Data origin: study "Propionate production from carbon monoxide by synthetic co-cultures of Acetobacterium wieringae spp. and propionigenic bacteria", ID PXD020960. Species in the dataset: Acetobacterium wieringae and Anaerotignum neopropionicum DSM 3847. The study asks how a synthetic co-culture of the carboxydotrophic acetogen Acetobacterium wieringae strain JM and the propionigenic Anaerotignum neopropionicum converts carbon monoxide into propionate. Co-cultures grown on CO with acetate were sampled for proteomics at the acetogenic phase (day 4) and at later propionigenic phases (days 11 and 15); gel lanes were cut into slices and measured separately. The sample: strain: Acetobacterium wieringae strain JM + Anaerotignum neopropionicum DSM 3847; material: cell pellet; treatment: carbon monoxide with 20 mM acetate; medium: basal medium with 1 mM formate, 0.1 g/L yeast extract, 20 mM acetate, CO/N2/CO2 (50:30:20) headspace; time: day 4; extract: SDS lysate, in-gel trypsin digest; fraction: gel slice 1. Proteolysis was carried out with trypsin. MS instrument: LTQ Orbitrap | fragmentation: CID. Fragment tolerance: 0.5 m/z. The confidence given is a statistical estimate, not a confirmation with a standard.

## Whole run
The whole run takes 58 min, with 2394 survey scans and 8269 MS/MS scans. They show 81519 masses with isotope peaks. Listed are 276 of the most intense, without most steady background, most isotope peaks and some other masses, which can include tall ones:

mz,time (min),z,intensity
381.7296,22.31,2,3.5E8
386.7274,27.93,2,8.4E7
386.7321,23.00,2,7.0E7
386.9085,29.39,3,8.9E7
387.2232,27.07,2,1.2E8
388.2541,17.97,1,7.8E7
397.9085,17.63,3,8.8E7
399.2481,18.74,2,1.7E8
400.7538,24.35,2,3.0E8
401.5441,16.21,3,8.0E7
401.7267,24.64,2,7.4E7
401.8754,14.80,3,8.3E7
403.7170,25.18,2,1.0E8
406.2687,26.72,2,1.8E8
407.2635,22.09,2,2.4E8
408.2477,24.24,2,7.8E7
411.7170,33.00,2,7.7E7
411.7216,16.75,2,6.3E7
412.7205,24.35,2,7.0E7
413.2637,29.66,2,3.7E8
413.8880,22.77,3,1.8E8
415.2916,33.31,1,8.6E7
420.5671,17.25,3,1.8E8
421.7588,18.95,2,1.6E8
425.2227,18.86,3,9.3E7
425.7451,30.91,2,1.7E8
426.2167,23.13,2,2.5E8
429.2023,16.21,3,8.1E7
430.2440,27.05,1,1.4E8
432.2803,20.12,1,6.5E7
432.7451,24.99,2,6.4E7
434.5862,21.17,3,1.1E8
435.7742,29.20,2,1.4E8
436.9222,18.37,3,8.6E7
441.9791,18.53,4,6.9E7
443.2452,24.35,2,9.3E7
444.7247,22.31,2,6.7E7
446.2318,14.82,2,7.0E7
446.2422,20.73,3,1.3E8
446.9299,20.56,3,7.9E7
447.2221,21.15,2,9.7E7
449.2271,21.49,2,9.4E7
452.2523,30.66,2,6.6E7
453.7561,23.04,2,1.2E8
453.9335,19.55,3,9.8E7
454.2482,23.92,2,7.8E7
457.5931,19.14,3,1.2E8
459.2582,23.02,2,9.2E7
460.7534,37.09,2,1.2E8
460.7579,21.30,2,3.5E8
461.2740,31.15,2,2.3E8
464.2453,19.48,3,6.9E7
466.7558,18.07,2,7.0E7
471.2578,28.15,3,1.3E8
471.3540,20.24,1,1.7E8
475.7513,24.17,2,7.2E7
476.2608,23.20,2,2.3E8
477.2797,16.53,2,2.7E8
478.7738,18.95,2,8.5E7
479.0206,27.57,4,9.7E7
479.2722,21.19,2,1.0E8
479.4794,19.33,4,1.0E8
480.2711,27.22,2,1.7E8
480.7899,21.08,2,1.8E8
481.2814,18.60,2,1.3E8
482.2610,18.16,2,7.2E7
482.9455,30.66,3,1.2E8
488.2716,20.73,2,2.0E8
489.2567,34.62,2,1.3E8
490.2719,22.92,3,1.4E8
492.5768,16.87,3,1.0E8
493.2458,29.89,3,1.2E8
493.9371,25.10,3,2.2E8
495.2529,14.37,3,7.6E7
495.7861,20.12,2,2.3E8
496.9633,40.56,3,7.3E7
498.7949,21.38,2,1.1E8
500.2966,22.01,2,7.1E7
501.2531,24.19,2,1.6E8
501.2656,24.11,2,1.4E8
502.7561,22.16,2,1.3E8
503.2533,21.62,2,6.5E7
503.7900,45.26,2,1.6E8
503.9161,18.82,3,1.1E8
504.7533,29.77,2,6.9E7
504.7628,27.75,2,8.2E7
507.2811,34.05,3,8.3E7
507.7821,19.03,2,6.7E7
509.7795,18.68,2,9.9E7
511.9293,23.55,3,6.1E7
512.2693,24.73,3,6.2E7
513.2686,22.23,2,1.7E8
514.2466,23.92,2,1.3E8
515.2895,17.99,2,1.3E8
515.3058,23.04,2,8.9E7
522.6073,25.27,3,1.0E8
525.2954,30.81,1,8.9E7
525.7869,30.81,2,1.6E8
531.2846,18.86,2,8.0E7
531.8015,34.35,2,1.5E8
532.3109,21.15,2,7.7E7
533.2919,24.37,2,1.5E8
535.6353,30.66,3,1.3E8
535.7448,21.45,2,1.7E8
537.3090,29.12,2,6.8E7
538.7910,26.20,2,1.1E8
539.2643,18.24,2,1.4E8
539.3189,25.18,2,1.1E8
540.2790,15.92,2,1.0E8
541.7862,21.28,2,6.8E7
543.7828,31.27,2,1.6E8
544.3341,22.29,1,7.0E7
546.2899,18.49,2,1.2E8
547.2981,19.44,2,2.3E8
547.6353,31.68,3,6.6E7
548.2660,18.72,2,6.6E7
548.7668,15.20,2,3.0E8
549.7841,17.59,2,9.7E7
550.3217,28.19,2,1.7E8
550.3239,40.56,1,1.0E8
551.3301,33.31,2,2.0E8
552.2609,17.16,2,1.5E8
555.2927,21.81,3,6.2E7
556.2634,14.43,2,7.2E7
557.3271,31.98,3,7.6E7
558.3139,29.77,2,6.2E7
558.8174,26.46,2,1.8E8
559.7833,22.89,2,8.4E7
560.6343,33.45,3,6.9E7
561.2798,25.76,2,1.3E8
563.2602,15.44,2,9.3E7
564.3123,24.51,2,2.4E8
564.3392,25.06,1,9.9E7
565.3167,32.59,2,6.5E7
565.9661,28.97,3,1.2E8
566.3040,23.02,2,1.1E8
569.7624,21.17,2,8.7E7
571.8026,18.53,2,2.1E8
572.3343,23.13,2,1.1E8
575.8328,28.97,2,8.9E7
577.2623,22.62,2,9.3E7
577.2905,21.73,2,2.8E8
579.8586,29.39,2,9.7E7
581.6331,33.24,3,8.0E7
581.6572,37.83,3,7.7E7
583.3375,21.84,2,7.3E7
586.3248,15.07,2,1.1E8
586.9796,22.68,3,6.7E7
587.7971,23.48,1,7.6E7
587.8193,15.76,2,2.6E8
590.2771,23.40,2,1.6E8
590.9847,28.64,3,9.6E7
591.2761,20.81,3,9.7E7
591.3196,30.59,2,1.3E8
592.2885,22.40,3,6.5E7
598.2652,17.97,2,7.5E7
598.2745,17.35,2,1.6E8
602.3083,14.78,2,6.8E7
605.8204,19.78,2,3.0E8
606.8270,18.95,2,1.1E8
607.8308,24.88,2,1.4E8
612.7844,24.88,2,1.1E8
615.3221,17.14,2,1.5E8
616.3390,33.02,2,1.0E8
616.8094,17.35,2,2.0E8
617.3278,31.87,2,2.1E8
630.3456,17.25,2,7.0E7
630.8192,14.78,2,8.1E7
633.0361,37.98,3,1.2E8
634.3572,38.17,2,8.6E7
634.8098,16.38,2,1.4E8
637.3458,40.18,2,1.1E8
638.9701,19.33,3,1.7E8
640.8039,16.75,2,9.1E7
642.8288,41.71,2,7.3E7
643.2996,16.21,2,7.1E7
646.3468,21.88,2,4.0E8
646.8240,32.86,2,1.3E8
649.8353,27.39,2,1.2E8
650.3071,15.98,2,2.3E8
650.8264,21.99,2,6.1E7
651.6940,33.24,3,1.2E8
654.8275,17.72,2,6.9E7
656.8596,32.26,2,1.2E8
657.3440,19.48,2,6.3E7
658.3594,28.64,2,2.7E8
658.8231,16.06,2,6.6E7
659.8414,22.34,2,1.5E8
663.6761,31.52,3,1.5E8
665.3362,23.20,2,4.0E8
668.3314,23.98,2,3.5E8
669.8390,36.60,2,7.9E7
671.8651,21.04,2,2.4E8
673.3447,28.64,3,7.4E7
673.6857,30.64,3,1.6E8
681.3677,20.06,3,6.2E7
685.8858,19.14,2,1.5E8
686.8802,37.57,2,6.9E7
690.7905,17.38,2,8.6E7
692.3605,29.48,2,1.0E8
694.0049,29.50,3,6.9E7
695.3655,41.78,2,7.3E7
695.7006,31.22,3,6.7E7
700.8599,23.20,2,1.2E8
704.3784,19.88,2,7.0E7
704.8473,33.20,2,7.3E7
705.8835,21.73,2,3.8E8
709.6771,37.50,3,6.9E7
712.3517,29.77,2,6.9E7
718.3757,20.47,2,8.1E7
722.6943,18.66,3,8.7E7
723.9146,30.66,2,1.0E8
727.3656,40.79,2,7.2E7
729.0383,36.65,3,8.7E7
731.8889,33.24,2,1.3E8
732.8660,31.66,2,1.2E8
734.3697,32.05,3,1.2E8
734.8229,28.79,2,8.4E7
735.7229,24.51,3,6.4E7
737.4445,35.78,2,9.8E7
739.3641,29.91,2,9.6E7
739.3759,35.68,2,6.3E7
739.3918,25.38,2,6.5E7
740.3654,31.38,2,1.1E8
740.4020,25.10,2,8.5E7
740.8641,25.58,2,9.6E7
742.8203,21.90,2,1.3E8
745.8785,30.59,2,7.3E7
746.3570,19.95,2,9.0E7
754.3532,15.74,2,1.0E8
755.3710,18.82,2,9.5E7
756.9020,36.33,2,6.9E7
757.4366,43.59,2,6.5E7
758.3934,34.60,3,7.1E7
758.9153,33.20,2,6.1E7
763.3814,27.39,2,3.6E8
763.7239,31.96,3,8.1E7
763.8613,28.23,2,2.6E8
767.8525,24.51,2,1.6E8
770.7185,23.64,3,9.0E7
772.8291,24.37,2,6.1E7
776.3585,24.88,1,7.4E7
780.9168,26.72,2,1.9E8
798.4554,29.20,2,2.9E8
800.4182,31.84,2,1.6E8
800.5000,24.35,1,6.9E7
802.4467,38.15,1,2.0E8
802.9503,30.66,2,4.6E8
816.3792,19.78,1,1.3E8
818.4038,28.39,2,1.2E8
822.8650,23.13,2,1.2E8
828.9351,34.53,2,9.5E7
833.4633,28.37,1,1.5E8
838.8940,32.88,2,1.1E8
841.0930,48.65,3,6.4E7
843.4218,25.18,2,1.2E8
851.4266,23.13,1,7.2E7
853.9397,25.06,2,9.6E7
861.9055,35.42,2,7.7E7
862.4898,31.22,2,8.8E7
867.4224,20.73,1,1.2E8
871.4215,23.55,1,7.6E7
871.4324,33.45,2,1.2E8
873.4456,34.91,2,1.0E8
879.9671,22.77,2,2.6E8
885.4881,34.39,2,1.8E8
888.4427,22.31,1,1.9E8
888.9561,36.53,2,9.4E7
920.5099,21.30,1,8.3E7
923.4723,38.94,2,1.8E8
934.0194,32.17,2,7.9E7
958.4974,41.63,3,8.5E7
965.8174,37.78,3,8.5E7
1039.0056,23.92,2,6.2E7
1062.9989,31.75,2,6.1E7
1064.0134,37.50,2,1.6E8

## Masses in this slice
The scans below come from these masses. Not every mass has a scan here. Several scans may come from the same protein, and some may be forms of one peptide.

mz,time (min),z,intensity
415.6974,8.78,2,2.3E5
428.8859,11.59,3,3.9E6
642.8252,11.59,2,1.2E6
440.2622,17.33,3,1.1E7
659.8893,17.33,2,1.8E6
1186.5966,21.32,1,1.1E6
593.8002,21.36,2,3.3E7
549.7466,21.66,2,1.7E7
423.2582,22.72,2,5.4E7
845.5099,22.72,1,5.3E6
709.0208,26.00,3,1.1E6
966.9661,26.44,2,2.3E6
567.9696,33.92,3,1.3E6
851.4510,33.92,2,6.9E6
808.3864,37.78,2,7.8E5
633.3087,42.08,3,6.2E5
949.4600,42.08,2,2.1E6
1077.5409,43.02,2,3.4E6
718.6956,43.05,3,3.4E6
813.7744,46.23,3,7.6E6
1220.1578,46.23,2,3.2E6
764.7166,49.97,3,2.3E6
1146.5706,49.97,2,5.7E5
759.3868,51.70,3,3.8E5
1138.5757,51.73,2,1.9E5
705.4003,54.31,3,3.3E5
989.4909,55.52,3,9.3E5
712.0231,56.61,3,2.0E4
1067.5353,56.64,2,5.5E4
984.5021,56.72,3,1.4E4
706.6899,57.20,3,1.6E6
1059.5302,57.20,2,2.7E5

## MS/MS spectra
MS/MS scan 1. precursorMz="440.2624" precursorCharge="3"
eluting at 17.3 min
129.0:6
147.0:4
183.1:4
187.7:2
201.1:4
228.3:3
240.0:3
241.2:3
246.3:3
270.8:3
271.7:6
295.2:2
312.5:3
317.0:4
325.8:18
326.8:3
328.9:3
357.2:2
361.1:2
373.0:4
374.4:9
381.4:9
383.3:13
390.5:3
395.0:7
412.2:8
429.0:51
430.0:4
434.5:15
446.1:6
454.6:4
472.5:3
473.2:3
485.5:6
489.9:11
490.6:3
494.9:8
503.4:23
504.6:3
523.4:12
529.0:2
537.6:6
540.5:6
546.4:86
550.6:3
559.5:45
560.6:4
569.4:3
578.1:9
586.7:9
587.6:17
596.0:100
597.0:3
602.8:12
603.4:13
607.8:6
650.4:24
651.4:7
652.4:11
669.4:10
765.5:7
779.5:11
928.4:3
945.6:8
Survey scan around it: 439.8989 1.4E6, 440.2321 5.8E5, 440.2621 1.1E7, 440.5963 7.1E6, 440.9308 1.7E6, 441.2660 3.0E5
Matched peaks: y2 at 246.3, y3 at 374.4, y3^2 at 187.7, y4 at 503.4, y5 at 650.4, y5^2 at 325.8, y6 at 779.5, y6^2 at 390.5, y8^2 at 489.9, y9^2 at 546.4, y10^2 at 596.0, b5 at 540.5, b5^2 at 270.8, b6 at 669.4, b8 at 945.6, y3-NH3 at 357.2, y6-H2O^2 at 381.4, b6-NH3 at 652.4, b10-H2O^2 at 578.1, b10^2 or y10-H2O^2 at 586.7, precursor-H2O^3 at 434.5
Candidate: KVLAQEFEKVK (99%)
Protein: HAMP domain-containing protein (FXB42_10060, A0A5D0WLL8)

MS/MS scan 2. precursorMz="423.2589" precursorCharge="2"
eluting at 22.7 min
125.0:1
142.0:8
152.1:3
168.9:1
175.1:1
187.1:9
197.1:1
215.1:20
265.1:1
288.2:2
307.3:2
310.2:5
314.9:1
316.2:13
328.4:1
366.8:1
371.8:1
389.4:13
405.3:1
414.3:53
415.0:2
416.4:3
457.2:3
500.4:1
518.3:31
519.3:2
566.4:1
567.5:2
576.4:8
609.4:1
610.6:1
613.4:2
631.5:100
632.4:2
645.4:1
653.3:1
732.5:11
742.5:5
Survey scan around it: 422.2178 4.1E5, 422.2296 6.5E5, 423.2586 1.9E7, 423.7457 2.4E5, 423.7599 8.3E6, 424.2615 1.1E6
Matched peaks: y2 at 288.2, y3 at 389.4, y4 at 518.3, y5 at 631.5, y5^2 at 316.2, y6 at 732.5, b2 at 215.1, b4 at 457.2, b3-H2O at 310.2, a2 at 187.1, precursor-H2O^2 at 414.3, y4 13C at 519.3, y5 13C at 632.4
Candidate: LTIETIR (98%)
Protein: HAMP domain-containing protein (FXB42_10060, A0A5D0WLL8)

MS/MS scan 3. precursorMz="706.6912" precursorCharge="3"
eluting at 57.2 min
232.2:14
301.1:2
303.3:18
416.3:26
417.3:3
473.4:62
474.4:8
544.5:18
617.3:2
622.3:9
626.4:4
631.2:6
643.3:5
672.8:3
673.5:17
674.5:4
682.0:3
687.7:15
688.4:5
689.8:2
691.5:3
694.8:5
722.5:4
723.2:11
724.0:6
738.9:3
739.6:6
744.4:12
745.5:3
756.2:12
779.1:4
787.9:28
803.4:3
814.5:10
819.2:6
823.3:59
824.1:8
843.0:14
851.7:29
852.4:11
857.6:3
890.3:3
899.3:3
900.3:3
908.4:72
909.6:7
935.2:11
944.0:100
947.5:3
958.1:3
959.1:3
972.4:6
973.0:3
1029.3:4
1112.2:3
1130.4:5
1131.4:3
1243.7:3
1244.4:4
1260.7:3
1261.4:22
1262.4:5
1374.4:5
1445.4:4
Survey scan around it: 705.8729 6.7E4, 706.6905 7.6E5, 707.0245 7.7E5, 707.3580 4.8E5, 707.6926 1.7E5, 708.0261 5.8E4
Matched peaks: y2 at 232.2, y3 at 303.3, y5 at 473.4, y6 at 544.5, y7 at 673.5, y8 at 744.4, y9 at 857.6, y14^2 at 682.0, y19^2 at 959.1, b3 at 301.1, b6 at 643.3, b7 at 756.2, b11 at 1130.4, b12 at 1261.4, b12^2 at 631.2, b13^2 at 687.7, b14^2 at 723.2, b15^2 at 787.9, b16^2 at 823.3, b18^2 at 908.4, b19^2 at 944.0, b6-NH3 at 626.4, b12-H2O at 1243.7, b12-H2O^2 at 622.3, b15-H2O^2 at 779.1, b16-H2O^2 at 814.5, b19-H2O^2 at 935.2, y4 or b4 at 416.3, b17-H2O^2 or y17-H2O^2 at 843.0, b17^2 or y17^2 at 851.7, y5 13C at 474.4, y7 13C at 674.5, y8 13C at 745.5, b11 13C at 1131.4, b12 13C at 1262.4
Candidate: NSVDNLISDATMLAEAGIAGR (99%)
Protein: HAMP domain-containing protein (FXB42_10060, A0A5D0WLL8)

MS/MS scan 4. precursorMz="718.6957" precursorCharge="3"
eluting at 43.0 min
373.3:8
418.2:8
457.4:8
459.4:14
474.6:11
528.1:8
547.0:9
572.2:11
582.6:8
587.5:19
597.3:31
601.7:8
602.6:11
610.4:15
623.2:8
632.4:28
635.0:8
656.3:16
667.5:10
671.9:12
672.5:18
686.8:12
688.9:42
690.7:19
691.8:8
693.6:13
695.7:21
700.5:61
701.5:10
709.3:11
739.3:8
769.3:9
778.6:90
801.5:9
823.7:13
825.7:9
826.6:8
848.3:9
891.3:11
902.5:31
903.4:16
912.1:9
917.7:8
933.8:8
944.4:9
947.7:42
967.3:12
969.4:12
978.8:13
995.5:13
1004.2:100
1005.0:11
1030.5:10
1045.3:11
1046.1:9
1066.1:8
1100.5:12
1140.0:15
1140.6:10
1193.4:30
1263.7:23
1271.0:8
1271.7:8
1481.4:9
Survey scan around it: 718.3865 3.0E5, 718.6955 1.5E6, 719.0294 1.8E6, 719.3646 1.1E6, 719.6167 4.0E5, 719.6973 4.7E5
Matched peaks: y4 at 459.4, y7 at 778.6, y12^2 at 693.6, b6 at 656.3, b7 at 769.3, b10 at 1100.5, b11 at 1263.7, b11^2 at 632.4, b12^2 at 688.9, b17^2 at 947.7, b18^2 at 1004.2, b11-H2O^2 at 623.2
Candidate: GNLDQQITTEYLGDFQAIK (90%)
Protein: HAMP domain-containing protein (FXB42_10060, A0A5D0WLL8)

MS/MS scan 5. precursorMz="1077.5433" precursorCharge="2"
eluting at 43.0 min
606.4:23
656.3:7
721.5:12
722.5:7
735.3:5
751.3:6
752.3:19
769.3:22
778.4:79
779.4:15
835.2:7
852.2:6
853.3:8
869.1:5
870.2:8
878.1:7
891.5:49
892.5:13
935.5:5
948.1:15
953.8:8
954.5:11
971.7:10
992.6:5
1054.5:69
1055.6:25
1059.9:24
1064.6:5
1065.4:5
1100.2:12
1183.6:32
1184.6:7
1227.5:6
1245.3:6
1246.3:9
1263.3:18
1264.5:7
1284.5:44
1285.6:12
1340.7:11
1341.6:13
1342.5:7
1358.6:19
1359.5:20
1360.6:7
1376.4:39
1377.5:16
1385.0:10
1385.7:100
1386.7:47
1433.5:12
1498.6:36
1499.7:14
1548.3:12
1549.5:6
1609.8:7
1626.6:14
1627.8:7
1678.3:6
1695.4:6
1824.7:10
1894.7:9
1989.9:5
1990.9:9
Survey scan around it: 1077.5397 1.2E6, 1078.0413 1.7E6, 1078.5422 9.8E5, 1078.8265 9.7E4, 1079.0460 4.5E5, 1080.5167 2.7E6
The same neutral mass as scan 4, at another charge and at about the same time. Recurring here: that scan's b6, b7, b11 and y7.
Matched peaks: y5 at 606.4, y6 at 721.5, y7 at 778.4, y8 at 891.5, y9 at 1054.5, y10 at 1183.6, y11 at 1284.5, y12 at 1385.7, y13 at 1498.6, y14 at 1626.6, y15^2 at 878.1, y16^2 at 935.5, b6 at 656.3, b7 at 769.3, b8 at 870.2, b11 at 1263.3, b12 at 1376.4, b13 at 1433.5, b15 at 1695.4, b17 at 1894.7, y14-NH3 at 1609.8, b7-H2O at 751.3, b7-NH3 at 752.3, b8-H2O at 852.2, b8-NH3 at 853.3, b11-H2O at 1245.3, b12-H2O at 1358.6, b12-NH3 at 1359.5, b18-H2O at 1989.9, b18-NH3 at 1990.9, y6 13C at 722.5, y7 13C at 779.4, y8 13C at 892.5, y9 13C at 1055.6, y10 13C at 1184.6, b11 13C at 1264.5, y11 13C at 1285.6, b12-NH3 13C at 1360.6, b12 13C at 1377.5, y12 13C at 1386.7, y13 13C at 1499.7, y14 13C at 1627.8
Candidate: GNLDQQITTEYLGDFQAIK (99%)
Protein: HAMP domain-containing protein (FXB42_10060, A0A5D0WLL8)

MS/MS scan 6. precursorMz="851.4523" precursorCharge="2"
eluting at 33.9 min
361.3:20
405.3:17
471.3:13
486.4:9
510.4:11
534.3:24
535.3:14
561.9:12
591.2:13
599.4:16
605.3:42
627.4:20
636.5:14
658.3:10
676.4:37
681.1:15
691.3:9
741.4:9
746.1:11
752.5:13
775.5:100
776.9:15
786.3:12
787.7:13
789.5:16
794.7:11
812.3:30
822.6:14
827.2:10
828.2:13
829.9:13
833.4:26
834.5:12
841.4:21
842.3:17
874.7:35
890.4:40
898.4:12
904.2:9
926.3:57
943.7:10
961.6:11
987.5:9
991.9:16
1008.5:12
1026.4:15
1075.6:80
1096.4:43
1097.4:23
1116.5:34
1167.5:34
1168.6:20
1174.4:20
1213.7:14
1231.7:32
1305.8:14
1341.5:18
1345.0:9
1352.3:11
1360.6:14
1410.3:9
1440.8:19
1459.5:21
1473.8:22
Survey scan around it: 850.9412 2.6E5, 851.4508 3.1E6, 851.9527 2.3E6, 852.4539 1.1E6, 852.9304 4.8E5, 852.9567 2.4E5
Matched peaks: y3 at 361.3, y6 at 676.4, y7 at 789.5, y8 at 890.4, y9 at 961.6, y10 at 1075.6, y11 at 1174.4, y12 at 1231.7, y13 at 1360.6, y13^2 at 681.1, y14 at 1459.5, b4 at 471.3, b6 at 627.4, b7 at 741.4, b8 at 812.3, b10 at 1026.4, b14 at 1440.8, y6-H2O at 658.3, y12-H2O at 1213.7, b5-H2O at 510.4, b10-H2O at 1008.5, a6 at 599.4
Candidate: EIVEGVNATLDTVVDK (99%)
Protein: HAMP domain-containing protein (FXB42_10060, A0A5D0WLL8)

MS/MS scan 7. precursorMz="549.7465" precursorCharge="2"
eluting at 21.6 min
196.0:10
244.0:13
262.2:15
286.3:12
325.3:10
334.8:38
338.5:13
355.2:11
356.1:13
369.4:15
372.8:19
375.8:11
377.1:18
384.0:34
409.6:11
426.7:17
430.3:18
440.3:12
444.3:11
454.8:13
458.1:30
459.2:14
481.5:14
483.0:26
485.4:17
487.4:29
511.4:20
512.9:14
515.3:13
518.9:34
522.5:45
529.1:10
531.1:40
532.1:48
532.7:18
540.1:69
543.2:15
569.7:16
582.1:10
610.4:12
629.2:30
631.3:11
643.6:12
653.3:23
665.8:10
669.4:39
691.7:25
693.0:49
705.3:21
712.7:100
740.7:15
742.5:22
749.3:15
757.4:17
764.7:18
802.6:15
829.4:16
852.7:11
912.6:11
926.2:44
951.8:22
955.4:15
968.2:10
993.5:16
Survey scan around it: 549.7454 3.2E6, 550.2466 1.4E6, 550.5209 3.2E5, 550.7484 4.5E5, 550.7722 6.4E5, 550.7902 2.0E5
Matched peaks: y5 at 522.5, y6 at 669.4, y7 at 740.7, b5 at 430.3
Candidate: GDADAFNGGFK (50%)
Protein: HAMP domain-containing protein (FXB42_10060, A0A5D0WLL8), if the peptide is right

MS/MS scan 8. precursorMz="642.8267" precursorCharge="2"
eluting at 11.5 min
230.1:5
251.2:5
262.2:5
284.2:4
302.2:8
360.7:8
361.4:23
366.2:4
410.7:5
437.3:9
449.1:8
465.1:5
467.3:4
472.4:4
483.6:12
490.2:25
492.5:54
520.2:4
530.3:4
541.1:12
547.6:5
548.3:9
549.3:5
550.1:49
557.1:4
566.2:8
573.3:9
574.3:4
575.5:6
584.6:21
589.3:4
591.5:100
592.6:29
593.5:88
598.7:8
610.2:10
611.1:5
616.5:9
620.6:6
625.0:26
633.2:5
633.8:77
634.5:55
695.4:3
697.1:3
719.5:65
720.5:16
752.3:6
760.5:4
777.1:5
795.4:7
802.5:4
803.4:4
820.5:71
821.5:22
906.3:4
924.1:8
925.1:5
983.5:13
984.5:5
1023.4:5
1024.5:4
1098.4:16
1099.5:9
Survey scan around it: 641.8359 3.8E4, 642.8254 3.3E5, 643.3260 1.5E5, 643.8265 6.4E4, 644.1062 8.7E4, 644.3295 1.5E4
Matched peaks: y2 at 262.2, y3 at 361.4, y4 at 490.2, y5 at 591.5, y6 at 719.5, y6^2 at 360.7, y7 at 820.5, y7^2 at 410.7, y8 at 983.5, y8^2 at 492.5, y9 at 1098.4, y9^2 at 550.1, y10^2 at 593.5, b3 at 302.2, b4 at 465.1, b5 at 566.2, b7 at 795.4, b9 at 1023.4, y4-H2O at 472.4, y5-H2O at 573.3, y7-H2O at 802.5, y9-H2O^2 at 541.1, y10-H2O^2 at 584.6, b3-H2O at 284.2, b5-H2O at 548.3, b8-H2O at 906.3, a4 at 437.3, precursor-H2O^2 at 633.8, y5 13C at 592.6, y6 13C at 720.5, y7 13C at 821.5, y8 13C at 984.5, b9 13C at 1024.5, y9 13C at 1099.5
Candidate: VSDYTKTEVSR (99%)
Protein: HAMP domain-containing protein (FXB42_10060, A0A5D0WLL8)

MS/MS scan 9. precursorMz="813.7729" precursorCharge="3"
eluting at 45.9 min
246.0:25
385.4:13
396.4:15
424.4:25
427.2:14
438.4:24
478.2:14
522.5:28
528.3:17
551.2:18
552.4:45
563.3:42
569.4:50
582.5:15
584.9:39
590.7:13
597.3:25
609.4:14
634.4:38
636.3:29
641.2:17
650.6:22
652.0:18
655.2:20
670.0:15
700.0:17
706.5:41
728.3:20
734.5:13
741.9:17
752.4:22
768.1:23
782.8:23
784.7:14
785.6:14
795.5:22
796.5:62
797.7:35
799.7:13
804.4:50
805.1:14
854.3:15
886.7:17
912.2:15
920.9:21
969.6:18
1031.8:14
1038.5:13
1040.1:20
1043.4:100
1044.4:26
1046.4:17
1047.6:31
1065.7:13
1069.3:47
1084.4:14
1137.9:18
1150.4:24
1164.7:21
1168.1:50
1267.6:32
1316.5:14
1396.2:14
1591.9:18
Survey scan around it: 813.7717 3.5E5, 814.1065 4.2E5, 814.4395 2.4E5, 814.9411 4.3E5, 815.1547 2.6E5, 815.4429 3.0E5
Matched peaks: y8^2 at 424.4, y10 at 1043.4, y12^2 at 636.3, b11 at 1069.3, b12^2 at 584.9, b13 at 1267.6, b13^2 at 634.4, b16^2 at 796.5, b21^2 at 1040.1, y19-H2O^2 at 969.6, y21-H2O^2 at 1047.6, b8-H2O at 752.4, a7 at 641.2, y10 13C at 1044.4
Candidate: IVDGVNATLDAVVEPVQEASATLK (90%)
Protein: HAMP domain-containing protein (FXB42_10060, A0A5D0WLL8)

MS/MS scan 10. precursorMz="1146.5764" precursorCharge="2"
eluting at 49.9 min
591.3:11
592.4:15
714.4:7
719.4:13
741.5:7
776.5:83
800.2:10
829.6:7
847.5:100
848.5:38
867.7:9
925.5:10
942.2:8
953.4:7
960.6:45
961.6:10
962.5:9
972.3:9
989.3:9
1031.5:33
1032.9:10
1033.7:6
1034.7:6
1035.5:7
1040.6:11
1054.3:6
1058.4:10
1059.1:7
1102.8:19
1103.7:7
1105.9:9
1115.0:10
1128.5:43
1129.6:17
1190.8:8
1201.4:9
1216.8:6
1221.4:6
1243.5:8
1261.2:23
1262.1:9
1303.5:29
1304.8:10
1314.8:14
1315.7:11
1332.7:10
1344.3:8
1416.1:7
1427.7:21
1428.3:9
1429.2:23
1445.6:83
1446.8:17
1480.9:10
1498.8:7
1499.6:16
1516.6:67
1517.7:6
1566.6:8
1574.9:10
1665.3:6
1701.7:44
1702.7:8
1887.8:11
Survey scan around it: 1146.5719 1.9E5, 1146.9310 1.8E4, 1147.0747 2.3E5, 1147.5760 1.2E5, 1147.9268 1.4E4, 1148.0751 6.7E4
Matched peaks: y4 at 591.3, y5 at 719.4, y6 at 776.5, y7 at 847.5, y8 at 960.6, y9 at 1031.5, y10 at 1102.8, y11 at 1216.8, y12 at 1303.5, b9 at 989.3, b11 at 1190.8, b13 at 1332.7, b14 at 1445.6, b15 at 1516.6, b17 at 1701.7, b18 at 1887.8, y7-H2O at 829.6, b9-NH3 at 972.3, b10-H2O at 1058.4, b12-H2O at 1243.5, b13-H2O at 1314.8, b14-H2O at 1427.7, b15-H2O at 1498.8, b15-NH3 at 1499.6, y7 13C at 848.5, y10 13C at 1103.7, b14 13C at 1446.8, b15 13C at 1517.7, b17 13C at 1702.7
Candidate: NLISEATM[Oxidation]LSNAAIAGQWETR (99%)
Protein: HAMP domain-containing protein (FXB42_10060, A0A5D0WLL8)

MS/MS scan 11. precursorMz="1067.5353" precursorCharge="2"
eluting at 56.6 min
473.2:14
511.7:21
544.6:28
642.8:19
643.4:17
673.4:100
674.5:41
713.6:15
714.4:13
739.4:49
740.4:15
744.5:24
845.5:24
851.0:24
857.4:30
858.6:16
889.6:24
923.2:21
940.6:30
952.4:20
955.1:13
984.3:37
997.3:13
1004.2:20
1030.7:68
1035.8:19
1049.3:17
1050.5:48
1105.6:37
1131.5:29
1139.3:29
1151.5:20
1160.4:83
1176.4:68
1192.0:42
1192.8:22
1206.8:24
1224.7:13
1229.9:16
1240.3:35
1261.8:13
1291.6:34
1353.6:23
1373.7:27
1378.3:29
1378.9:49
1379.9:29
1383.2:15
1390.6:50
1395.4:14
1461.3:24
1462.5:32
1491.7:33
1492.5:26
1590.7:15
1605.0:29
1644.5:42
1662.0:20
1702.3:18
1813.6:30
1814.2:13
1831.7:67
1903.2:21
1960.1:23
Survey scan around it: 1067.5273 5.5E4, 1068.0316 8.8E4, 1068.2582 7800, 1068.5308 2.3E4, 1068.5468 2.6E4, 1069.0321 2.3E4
Relative to scan 3, the neutral mass is about 16.00 Da heavier. The peaks in common include that scan's b6, y5, y7, y8 and y9.
Matched peaks: y5 at 473.2, y7 at 673.4, y8 at 744.5, y9 at 857.4, y11 at 1105.6, y12 at 1176.4, y13 at 1291.6, y14 at 1378.9, y15 at 1491.7, y16 at 1605.0, b6 at 643.4, b13 at 1390.6, b15 at 1590.7, b18 at 1831.7, b20 at 1960.1, b7-NH3 at 739.4, b13-NH3 at 1373.7, y7 13C at 674.5, b7-NH3 13C at 740.4, y14 13C at 1379.9, y15 13C at 1492.5
Candidate: NSVDNLISDATM[Oxidation]LAEAGIAGR (90%)
Protein: HAMP domain-containing protein (FXB42_10060, A0A5D0WLL8)

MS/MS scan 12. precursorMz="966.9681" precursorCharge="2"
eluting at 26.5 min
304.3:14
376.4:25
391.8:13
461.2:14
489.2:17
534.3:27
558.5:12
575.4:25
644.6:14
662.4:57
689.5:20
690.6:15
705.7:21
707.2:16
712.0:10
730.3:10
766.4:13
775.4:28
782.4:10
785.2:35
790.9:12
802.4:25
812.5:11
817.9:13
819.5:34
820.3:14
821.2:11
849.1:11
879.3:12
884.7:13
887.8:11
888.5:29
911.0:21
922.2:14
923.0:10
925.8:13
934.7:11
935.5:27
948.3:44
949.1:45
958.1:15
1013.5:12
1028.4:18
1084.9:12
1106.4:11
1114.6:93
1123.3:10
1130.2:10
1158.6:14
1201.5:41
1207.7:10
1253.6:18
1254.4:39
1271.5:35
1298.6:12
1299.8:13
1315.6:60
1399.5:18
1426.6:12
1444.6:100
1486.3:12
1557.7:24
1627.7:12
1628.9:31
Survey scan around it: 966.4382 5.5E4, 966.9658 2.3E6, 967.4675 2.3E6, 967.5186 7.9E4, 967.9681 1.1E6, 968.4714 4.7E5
Matched peaks: y5 at 534.3, y6 at 662.4, y7 at 775.4, y8 at 888.5, y10 at 1114.6, y11 at 1201.5, y12 at 1315.6, y13 at 1444.6, y14 at 1557.7, b3 at 376.4, b4 at 489.2, b7 at 819.5, b10 at 1158.6, b11 at 1271.5, y12-NH3 at 1298.6, y13-H2O at 1426.6, b7-NH3 at 802.4, b9-NH3 at 1028.4, b11-H2O at 1253.6, a4 at 461.2, precursor-H2O^2 at 958.1, b7 13C at 820.3
Candidate: DM[Oxidation]IIENSPELIQSNADK (99%)
Protein: HAMP domain-containing protein (FXB42_10060, A0A5D0WLL8)

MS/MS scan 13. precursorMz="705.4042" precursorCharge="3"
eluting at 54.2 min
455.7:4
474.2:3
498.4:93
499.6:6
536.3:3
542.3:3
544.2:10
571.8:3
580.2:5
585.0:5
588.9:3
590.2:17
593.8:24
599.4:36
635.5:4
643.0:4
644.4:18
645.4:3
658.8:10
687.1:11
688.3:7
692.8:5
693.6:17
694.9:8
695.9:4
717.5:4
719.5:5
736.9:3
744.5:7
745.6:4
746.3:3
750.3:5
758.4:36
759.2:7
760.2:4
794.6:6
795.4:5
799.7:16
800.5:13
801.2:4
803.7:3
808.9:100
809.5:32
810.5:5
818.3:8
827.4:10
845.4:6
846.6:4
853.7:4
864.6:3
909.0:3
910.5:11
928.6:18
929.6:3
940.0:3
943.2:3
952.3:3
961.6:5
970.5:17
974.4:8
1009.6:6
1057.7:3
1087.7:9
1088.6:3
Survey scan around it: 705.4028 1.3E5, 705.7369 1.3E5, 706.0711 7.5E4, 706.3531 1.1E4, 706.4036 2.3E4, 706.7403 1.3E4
Matched peaks: y4 at 498.4, y5 at 599.4, y8 at 928.6, b5 at 542.3, b8 at 845.4, b9 at 974.4, b10 at 1087.7, b10^2 at 544.2, b11^2 at 593.8, b12^2 at 644.4, b15^2 at 808.9, b18^2 at 970.5, y8-H2O at 910.5, y13^2 or b14^2 at 758.4, y7 or b8-H2O at 827.4, y8 13C at 929.6, b10 13C at 1088.6
Candidate: KGENIGFVEIVTDLTPIIR (99%)
Protein: HAMP domain-containing protein (FXB42_10060, A0A5D0WLL8)

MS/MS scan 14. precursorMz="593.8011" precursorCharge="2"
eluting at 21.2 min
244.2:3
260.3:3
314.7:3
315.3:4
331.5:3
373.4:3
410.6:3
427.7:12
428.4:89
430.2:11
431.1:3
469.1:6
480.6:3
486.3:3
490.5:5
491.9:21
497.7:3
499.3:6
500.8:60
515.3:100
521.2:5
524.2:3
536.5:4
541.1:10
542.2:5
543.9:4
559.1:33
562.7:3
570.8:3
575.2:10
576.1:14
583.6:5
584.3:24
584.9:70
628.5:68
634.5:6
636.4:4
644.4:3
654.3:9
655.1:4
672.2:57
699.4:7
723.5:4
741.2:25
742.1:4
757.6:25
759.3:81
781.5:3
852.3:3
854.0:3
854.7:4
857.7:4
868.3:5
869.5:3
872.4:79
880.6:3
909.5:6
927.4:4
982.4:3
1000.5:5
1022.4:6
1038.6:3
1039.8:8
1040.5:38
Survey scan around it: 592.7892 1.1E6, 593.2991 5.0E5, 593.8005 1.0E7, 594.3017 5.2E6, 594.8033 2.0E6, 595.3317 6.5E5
Matched peaks: y2 at 260.3, y4 at 428.4, y5 at 515.3, y6 at 628.5, y7 at 757.6, y8 at 872.4, y9 at 1000.5, y9^2 at 500.8, b4 at 430.2, b5 at 559.1, b6 at 672.2, b7 at 759.3, b9 at 927.4, b10 at 1040.5, y8-H2O^2 at 427.7, y9-H2O at 982.4, y9-H2O^2 at 491.9, b5-H2O at 541.1, b6-H2O at 654.3, b7-H2O at 741.2, b9-H2O at 909.5, b10-H2O at 1022.4, precursor-H2O^2 at 584.9, b4 13C at 431.1
Candidate: DAQDELSPALK (99%)
Protein: HAMP domain-containing protein (FXB42_10060, A0A5D0WLL8)

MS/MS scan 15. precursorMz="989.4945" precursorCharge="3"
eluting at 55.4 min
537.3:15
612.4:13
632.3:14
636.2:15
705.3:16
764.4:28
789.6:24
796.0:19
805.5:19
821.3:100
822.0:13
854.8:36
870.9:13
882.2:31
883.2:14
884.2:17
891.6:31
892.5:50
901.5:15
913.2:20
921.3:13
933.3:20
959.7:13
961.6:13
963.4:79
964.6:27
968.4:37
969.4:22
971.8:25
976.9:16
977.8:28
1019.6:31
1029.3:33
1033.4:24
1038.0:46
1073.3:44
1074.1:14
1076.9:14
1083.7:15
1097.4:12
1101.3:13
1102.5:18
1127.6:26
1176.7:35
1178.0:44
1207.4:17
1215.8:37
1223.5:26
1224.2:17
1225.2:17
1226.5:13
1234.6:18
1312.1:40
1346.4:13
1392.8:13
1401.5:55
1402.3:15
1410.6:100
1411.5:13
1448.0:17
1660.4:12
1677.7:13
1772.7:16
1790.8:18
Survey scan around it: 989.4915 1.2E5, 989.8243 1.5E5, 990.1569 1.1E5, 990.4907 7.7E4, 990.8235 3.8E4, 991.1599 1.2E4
Matched peaks: y5 at 537.3, y6 at 636.2, y7 at 764.4, y8 at 821.3, y9 at 892.5, y10 at 963.4, y12 at 1176.7, y18^2 at 933.3, y19^2 at 976.9, y20^2 at 1033.4, y22^2 at 1127.6, y23^2 at 1178.0, y24^2 at 1234.6, b6 at 612.4, b9 at 901.5, b16 at 1677.7, b17 at 1790.8, b20^2 at 1038.0, b21^2 at 1073.3, b22^2 at 1102.5, b28^2 at 1410.6, b11-H2O at 1083.7, b20-H2O^2 at 1029.3, b12 or b24^2 at 1215.8
Candidate: AALNEITSTLSNTMTEINVAAGQVDM[Oxidation]GAK (90%)
Protein: HAMP domain-containing protein (FXB42_10060, A0A5D0WLL8)

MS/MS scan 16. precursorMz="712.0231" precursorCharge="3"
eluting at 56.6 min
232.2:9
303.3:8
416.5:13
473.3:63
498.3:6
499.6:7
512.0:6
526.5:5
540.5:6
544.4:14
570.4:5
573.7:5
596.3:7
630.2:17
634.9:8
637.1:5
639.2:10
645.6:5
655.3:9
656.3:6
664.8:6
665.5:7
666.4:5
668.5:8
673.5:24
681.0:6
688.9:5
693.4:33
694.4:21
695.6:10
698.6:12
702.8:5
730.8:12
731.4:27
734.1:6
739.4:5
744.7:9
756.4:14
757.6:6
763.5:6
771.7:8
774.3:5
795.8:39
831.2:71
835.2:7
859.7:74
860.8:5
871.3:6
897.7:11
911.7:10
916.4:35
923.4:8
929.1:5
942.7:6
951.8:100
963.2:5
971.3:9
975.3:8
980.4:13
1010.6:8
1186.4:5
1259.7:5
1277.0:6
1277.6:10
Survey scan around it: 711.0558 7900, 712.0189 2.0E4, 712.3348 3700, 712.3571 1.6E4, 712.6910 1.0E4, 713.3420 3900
The same neutral mass as scan 11, at another charge and at about the same time. The peaks in common include scan 11's y5, y7 and y8.
Matched peaks: y2 at 232.2, y3 at 303.3, y4 at 416.5, y5 at 473.3, y6 at 544.4, y7 at 673.5, y8 at 744.7, y20^2 at 1010.6, b7 at 756.4, b12 at 1277.6, b12^2 at 639.2, b14^2 at 731.4, b15^2 at 795.8, b16^2 at 831.2, b18^2 at 916.4, b19^2 at 951.8, b20^2 at 980.4, y6-H2O at 526.5, y7-H2O at 655.3, b7-NH3 at 739.4, b12-H2O at 1259.7, b17^2 or y17^2 at 859.7, b7 13C at 757.6
Candidate: NSVDNLISDATM[Oxidation]LAEAGIAGR (99%)
Protein: HAMP domain-containing protein (FXB42_10060, A0A5D0WLL8)

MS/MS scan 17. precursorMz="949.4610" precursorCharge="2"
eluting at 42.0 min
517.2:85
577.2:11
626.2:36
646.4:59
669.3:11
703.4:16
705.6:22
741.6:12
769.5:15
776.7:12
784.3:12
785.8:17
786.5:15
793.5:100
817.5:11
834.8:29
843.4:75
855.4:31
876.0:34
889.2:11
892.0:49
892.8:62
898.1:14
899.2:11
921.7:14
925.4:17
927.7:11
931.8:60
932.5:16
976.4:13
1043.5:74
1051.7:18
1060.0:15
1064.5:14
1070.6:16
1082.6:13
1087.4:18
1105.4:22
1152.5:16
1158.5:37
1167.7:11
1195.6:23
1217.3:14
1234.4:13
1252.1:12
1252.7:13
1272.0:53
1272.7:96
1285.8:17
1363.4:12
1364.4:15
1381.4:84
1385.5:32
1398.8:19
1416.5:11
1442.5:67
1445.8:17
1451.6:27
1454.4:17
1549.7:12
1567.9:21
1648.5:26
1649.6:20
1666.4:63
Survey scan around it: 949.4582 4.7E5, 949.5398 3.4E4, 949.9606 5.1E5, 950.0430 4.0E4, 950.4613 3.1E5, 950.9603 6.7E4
Matched peaks: y4 at 517.2, y5 at 646.4, y6 at 793.5, y8 at 1043.5, y9 at 1158.5, y10 at 1272.7, y11 at 1385.5, y12 at 1442.5, y13^2 at 785.8, y14^2 at 843.4, y15^2 at 892.8, b6 at 626.2, b8 at 855.4, b10 at 1105.4, b12 at 1381.4, b9-NH3 at 925.4, b10-H2O at 1087.4, b11-H2O at 1234.4, b12-NH3 at 1364.4, b13-H2O at 1549.7
Candidate: LVDQGLNDSYFEWVGR (99%)
Protein: HAMP domain-containing protein (FXB42_10060, A0A5D0WLL8)

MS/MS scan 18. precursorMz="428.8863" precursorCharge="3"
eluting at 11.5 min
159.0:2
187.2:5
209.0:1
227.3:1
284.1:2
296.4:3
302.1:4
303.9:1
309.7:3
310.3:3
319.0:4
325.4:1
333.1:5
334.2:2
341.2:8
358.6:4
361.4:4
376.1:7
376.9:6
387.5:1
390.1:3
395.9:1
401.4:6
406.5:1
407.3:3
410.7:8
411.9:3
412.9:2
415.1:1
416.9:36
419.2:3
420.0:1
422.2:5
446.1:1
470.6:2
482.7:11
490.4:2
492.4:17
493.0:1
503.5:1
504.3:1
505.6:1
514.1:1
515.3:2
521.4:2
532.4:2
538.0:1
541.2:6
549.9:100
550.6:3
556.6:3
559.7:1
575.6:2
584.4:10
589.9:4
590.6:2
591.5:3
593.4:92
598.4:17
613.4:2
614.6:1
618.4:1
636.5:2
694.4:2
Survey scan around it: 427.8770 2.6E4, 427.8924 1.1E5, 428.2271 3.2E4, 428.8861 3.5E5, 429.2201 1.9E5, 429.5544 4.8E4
Same neutral mass as scan 8, in a different charge state and at about the same time. Shared peaks include scan 8's b3, y3, y4, y5, y7^2, y8^2, y9^2 and y10^2.
Matched peaks: y3 at 361.4, y4 at 490.4, y5 at 591.5, y5^2 at 296.4, y7^2 at 410.7, y8^2 at 492.4, y9^2 at 549.9, y10^2 at 593.4, b2 at 187.2, b3 at 302.1, b6 at 694.4, y10-H2O^2 at 584.4
Candidate: VSDYTKTEVSR (99%)
Protein: HAMP domain-containing protein (FXB42_10060, A0A5D0WLL8)

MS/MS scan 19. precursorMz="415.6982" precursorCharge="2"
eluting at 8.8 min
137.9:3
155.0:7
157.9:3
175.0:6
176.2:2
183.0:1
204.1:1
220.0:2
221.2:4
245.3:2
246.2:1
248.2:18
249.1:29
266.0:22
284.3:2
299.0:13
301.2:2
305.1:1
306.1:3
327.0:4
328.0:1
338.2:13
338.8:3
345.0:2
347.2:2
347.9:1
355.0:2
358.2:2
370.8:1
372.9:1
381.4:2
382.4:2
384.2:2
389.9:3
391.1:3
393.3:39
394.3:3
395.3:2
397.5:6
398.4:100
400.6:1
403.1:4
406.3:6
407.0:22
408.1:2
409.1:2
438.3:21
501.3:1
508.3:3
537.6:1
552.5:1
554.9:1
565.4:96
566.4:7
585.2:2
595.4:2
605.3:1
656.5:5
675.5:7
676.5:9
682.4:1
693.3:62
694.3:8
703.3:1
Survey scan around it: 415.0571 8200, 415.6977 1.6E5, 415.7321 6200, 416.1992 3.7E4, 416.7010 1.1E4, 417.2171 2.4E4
Matched peaks: y1 at 175.0, y3 at 393.3, y4 at 508.3, y5 at 565.4, y6 at 693.3, y6^2 at 347.2, b2 at 266.0, b4 at 438.3, y6-H2O^2 at 338.2, b2-H2O at 248.2, b2-NH3 at 249.1, b3-NH3 at 306.1, precursor-H2O^2 at 407.0, y3 13C at 394.3, y5 13C at 566.4, y6 13C at 694.3
Candidate: HQGDFAR (99%)
Protein: HAMP domain-containing protein (FXB42_10060, A0A5D0WLL8)

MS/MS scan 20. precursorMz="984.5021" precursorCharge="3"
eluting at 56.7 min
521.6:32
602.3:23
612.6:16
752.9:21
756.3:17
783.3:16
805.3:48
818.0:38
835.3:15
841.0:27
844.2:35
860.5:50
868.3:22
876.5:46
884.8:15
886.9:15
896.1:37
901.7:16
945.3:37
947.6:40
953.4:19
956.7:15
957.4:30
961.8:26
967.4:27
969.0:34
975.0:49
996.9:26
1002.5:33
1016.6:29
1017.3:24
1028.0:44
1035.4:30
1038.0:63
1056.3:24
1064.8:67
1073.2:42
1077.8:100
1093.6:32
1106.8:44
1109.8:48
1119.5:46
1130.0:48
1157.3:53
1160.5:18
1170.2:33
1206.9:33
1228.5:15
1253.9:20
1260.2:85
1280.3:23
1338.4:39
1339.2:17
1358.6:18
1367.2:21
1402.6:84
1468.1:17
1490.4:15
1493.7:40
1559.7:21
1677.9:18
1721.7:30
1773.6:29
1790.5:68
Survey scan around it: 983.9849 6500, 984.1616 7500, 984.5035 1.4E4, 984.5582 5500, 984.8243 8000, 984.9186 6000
Matched peaks: y8 at 805.3, y9 at 876.5, y10 at 947.6, y12 at 1160.5, y16^2 at 818.0, y17^2 at 868.3, y19^2 at 969.0, y22^2 at 1119.5, y23^2 at 1170.2, b9 at 901.7, b16 at 1677.9, b17^2 at 896.1, b18^2 at 953.4, b19^2 at 1002.5, b20^2 at 1038.0, b26^2 at 1338.4, b27^2 at 1367.2, y6-H2O at 602.3, y20-H2O^2 at 1016.6, b8-NH3 at 783.3, b17-H2O^2 at 886.9, b23-H2O^2 at 1157.3, y14 or b28^2 at 1402.6
Candidate: AALNEITSTLSNTMTEINVAAGQVDMGAK via the M+1 peak (90%)
Protein: HAMP domain-containing protein (FXB42_10060, A0A5D0WLL8)

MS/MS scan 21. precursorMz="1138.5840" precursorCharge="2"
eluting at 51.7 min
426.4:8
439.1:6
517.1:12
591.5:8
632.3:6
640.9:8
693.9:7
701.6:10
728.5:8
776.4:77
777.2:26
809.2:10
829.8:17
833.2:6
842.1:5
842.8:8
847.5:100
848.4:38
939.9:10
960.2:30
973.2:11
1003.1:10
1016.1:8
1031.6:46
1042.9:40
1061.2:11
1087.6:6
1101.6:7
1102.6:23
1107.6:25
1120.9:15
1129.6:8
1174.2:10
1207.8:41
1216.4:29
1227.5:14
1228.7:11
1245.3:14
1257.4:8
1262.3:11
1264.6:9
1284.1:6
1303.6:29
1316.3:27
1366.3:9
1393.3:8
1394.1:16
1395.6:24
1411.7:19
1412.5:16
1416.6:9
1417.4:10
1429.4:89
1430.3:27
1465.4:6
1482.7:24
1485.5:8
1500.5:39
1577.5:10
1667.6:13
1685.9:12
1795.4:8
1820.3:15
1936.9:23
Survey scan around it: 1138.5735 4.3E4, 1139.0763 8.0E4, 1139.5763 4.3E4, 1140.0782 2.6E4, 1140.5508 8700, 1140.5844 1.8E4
Compared with scan 10, the neutral mass is about 15.98 Da lighter. Shared peaks include that scan's y6, y7, y8, y9, y10, y11 and y12. Shifted by that mass: scan 10's b9 to 973.2, b14 to 1429.4, b15 to 1500.5, b17 to 1685.9.
Matched peaks: y6 at 776.4, y7 at 847.5, y8 at 960.2, y9 at 1031.6, y10 at 1102.6, y11 at 1216.4, y12 at 1303.6, y13 at 1416.6, b9 at 973.2, b14 at 1429.4, b15 at 1500.5, b17 at 1685.9, y19-H2O^2 at 1016.1, b12-H2O at 1227.5, b14-H2O at 1411.7, b15-H2O at 1482.7, precursor-H2O^2 at 1129.6, y6 13C at 777.2, y7 13C at 848.4, b12-H2O 13C at 1228.7, y13 13C at 1417.4, b14 13C at 1430.3
Candidate: NLISEATMLSNAAIAGQWETR (90%)
Protein: HAMP domain-containing protein (FXB42_10060, A0A5D0WLL8)

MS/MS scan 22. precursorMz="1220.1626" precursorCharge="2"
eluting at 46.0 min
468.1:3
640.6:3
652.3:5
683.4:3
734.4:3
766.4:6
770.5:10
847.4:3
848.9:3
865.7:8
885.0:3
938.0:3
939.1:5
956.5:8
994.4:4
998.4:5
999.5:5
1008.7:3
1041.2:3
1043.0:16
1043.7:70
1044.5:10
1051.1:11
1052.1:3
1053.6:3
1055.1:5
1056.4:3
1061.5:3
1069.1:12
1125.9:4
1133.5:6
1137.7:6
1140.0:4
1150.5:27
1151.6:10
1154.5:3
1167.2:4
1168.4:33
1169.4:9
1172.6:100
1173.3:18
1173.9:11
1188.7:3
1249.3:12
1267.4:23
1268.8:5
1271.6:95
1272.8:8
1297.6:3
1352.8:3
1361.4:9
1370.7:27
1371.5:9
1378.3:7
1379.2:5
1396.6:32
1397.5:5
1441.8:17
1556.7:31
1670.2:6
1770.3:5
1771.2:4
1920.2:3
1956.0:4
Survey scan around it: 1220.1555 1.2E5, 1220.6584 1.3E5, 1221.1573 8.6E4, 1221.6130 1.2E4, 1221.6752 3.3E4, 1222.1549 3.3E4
Matched peaks: y8 at 847.4, y10 at 1043.7, y11 at 1172.6, y12 at 1271.6, y13 at 1370.7, y14 at 1441.8, y15 at 1556.7, y19 at 1956.0, y21^2 at 1056.4, b8 at 770.5, b10 at 998.4, b12 at 1168.4, b13 at 1267.4, b14 at 1396.6, y13-H2O at 1352.8, b7-NH3 at 652.3, b12-H2O at 1150.5, y10 13C at 1044.5, b12 13C at 1169.4, y12 13C at 1272.8, y13 13C at 1371.5, b14 13C at 1397.5
Candidate: IVDGVNATLDAVVEPVQEASATLK (90%)
Protein: HAMP domain-containing protein (FXB42_10060, A0A5D0WLL8)

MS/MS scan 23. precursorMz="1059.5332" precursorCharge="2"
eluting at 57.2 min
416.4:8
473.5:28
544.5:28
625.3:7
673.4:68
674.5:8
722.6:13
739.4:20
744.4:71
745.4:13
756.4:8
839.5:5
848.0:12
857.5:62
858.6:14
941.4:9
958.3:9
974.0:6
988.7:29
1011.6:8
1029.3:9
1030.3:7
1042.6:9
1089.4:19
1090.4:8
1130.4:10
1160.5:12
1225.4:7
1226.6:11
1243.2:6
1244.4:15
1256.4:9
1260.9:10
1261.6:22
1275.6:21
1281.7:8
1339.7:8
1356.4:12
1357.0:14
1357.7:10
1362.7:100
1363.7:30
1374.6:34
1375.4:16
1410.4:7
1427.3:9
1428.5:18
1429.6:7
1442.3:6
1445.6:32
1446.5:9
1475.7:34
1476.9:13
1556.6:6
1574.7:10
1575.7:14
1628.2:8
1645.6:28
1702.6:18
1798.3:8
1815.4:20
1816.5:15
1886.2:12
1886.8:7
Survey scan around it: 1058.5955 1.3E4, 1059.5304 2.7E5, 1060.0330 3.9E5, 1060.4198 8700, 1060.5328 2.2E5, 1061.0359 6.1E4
Same neutral mass as scan 3, in a different charge state and at about the same time. The peaks in common include scan 3's b7, b11, b12, y6, y7, y8 and y9.
Matched peaks: y4 at 416.4, y6 at 544.5, y7 at 673.4, y8 at 744.4, y9 at 857.5, y10 at 988.7, y11 at 1089.4, y12 at 1160.5, y13 at 1275.6, y14 at 1362.7, y15 at 1475.7, b7 at 756.4, b9 at 958.3, b10 at 1029.3, b11 at 1130.4, b12 at 1261.6, b13 at 1374.6, b14 at 1445.6, b15 at 1574.7, b16 at 1645.6, b19 at 1886.8, y9-H2O at 839.5, b6-H2O at 625.3, b7-NH3 at 739.4, b9-NH3 at 941.4, b10-H2O at 1011.6, b12-NH3 at 1244.4, b13-NH3 at 1357.7, b15-H2O at 1556.6, b17 or y17 at 1702.6, y7 13C at 674.5, y8 13C at 745.4, y9 13C at 858.6, b10 13C at 1030.3, y11 13C at 1090.4, y14 13C at 1363.7, b14 13C at 1446.5, y15 13C at 1476.9
Candidate: NSVDNLISDATMLAEAGIAGR (99%)
Protein: HAMP domain-containing protein (FXB42_10060, A0A5D0WLL8)

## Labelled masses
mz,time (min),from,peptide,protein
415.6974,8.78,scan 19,HQGDFAR,HAMP domain-containing protein (A0A5D0WLL8)
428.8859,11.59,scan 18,VSDYTKTEVSR,HAMP domain-containing protein (A0A5D0WLL8)
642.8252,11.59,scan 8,VSDYTKTEVSR,HAMP domain-containing protein (A0A5D0WLL8)
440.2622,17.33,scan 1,KVLAQEFEKVK,HAMP domain-containing protein (A0A5D0WLL8)
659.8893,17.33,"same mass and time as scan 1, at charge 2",KVLAQEFEKVK,HAMP domain-containing protein (A0A5D0WLL8)
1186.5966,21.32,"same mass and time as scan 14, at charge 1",DAQDELSPALK,HAMP domain-containing protein (A0A5D0WLL8)
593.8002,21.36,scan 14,DAQDELSPALK,HAMP domain-containing protein (A0A5D0WLL8)
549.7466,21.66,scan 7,GDADAFNGGFK (only a guess),"HAMP domain-containing protein (A0A5D0WLL8), if the peptide is right"
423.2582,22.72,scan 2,LTIETIR,HAMP domain-containing protein (A0A5D0WLL8)
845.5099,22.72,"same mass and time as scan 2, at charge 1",LTIETIR,HAMP domain-containing protein (A0A5D0WLL8)
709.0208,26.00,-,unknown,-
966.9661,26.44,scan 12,DM[Oxidation]IIENSPELIQSNADK,HAMP domain-containing protein (A0A5D0WLL8)
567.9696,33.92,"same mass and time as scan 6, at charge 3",EIVEGVNATLDTVVDK,HAMP domain-containing protein (A0A5D0WLL8)
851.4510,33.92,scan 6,EIVEGVNATLDTVVDK,HAMP domain-containing protein (A0A5D0WLL8)
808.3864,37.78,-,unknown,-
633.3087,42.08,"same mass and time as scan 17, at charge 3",LVDQGLNDSYFEWVGR,HAMP domain-containing protein (A0A5D0WLL8)
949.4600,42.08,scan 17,LVDQGLNDSYFEWVGR,HAMP domain-containing protein (A0A5D0WLL8)
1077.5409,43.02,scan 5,GNLDQQITTEYLGDFQAIK,HAMP domain-containing protein (A0A5D0WLL8)
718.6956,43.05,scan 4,GNLDQQITTEYLGDFQAIK,HAMP domain-containing protein (A0A5D0WLL8)
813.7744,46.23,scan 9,IVDGVNATLDAVVEPVQEASATLK,HAMP domain-containing protein (A0A5D0WLL8)
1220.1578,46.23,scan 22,IVDGVNATLDAVVEPVQEASATLK,HAMP domain-containing protein (A0A5D0WLL8)
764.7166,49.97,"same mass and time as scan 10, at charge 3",NLISEATM[Oxidation]LSNAAIAGQWETR,HAMP domain-containing protein (A0A5D0WLL8)
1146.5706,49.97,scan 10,NLISEATM[Oxidation]LSNAAIAGQWETR,HAMP domain-containing protein (A0A5D0WLL8)
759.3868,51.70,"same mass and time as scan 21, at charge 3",NLISEATMLSNAAIAGQWETR,HAMP domain-containing protein (A0A5D0WLL8)
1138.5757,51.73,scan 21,NLISEATMLSNAAIAGQWETR,HAMP domain-containing protein (A0A5D0WLL8)
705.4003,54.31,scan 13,KGENIGFVEIVTDLTPIIR,HAMP domain-containing protein (A0A5D0WLL8)
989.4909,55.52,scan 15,AALNEITSTLSNTMTEINVAAGQVDM[Oxidation]GAK,HAMP domain-containing protein (A0A5D0WLL8)
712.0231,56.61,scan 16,NSVDNLISDATM[Oxidation]LAEAGIAGR,HAMP domain-containing protein (A0A5D0WLL8)
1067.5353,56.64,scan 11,NSVDNLISDATM[Oxidation]LAEAGIAGR,HAMP domain-containing protein (A0A5D0WLL8)
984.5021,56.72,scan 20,AALNEITSTLSNTMTEINVAAGQVDMGAK via the M+1 peak,HAMP domain-containing protein (A0A5D0WLL8)
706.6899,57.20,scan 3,NSVDNLISDATMLAEAGIAGR,HAMP domain-containing protein (A0A5D0WLL8)
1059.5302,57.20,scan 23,NSVDNLISDATMLAEAGIAGR,HAMP domain-containing protein (A0A5D0WLL8)

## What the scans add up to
- Scans 1, 2, 3, 4, 5, 6, 8, 9, 10, 11, 12, 13, 14, 15, 16, 17, 18, 19, 20, 21, 22 and 23: 14 peptides of HAMP domain-containing protein (FXB42_10060, A0A5D0WLL8). These scans cover residues 72-88, 124-134, 286-324, 336-351, 421-436, 449-478, 523-543, 553-583 and 633-680 of its 955 residues. Scan 7 may belong here too.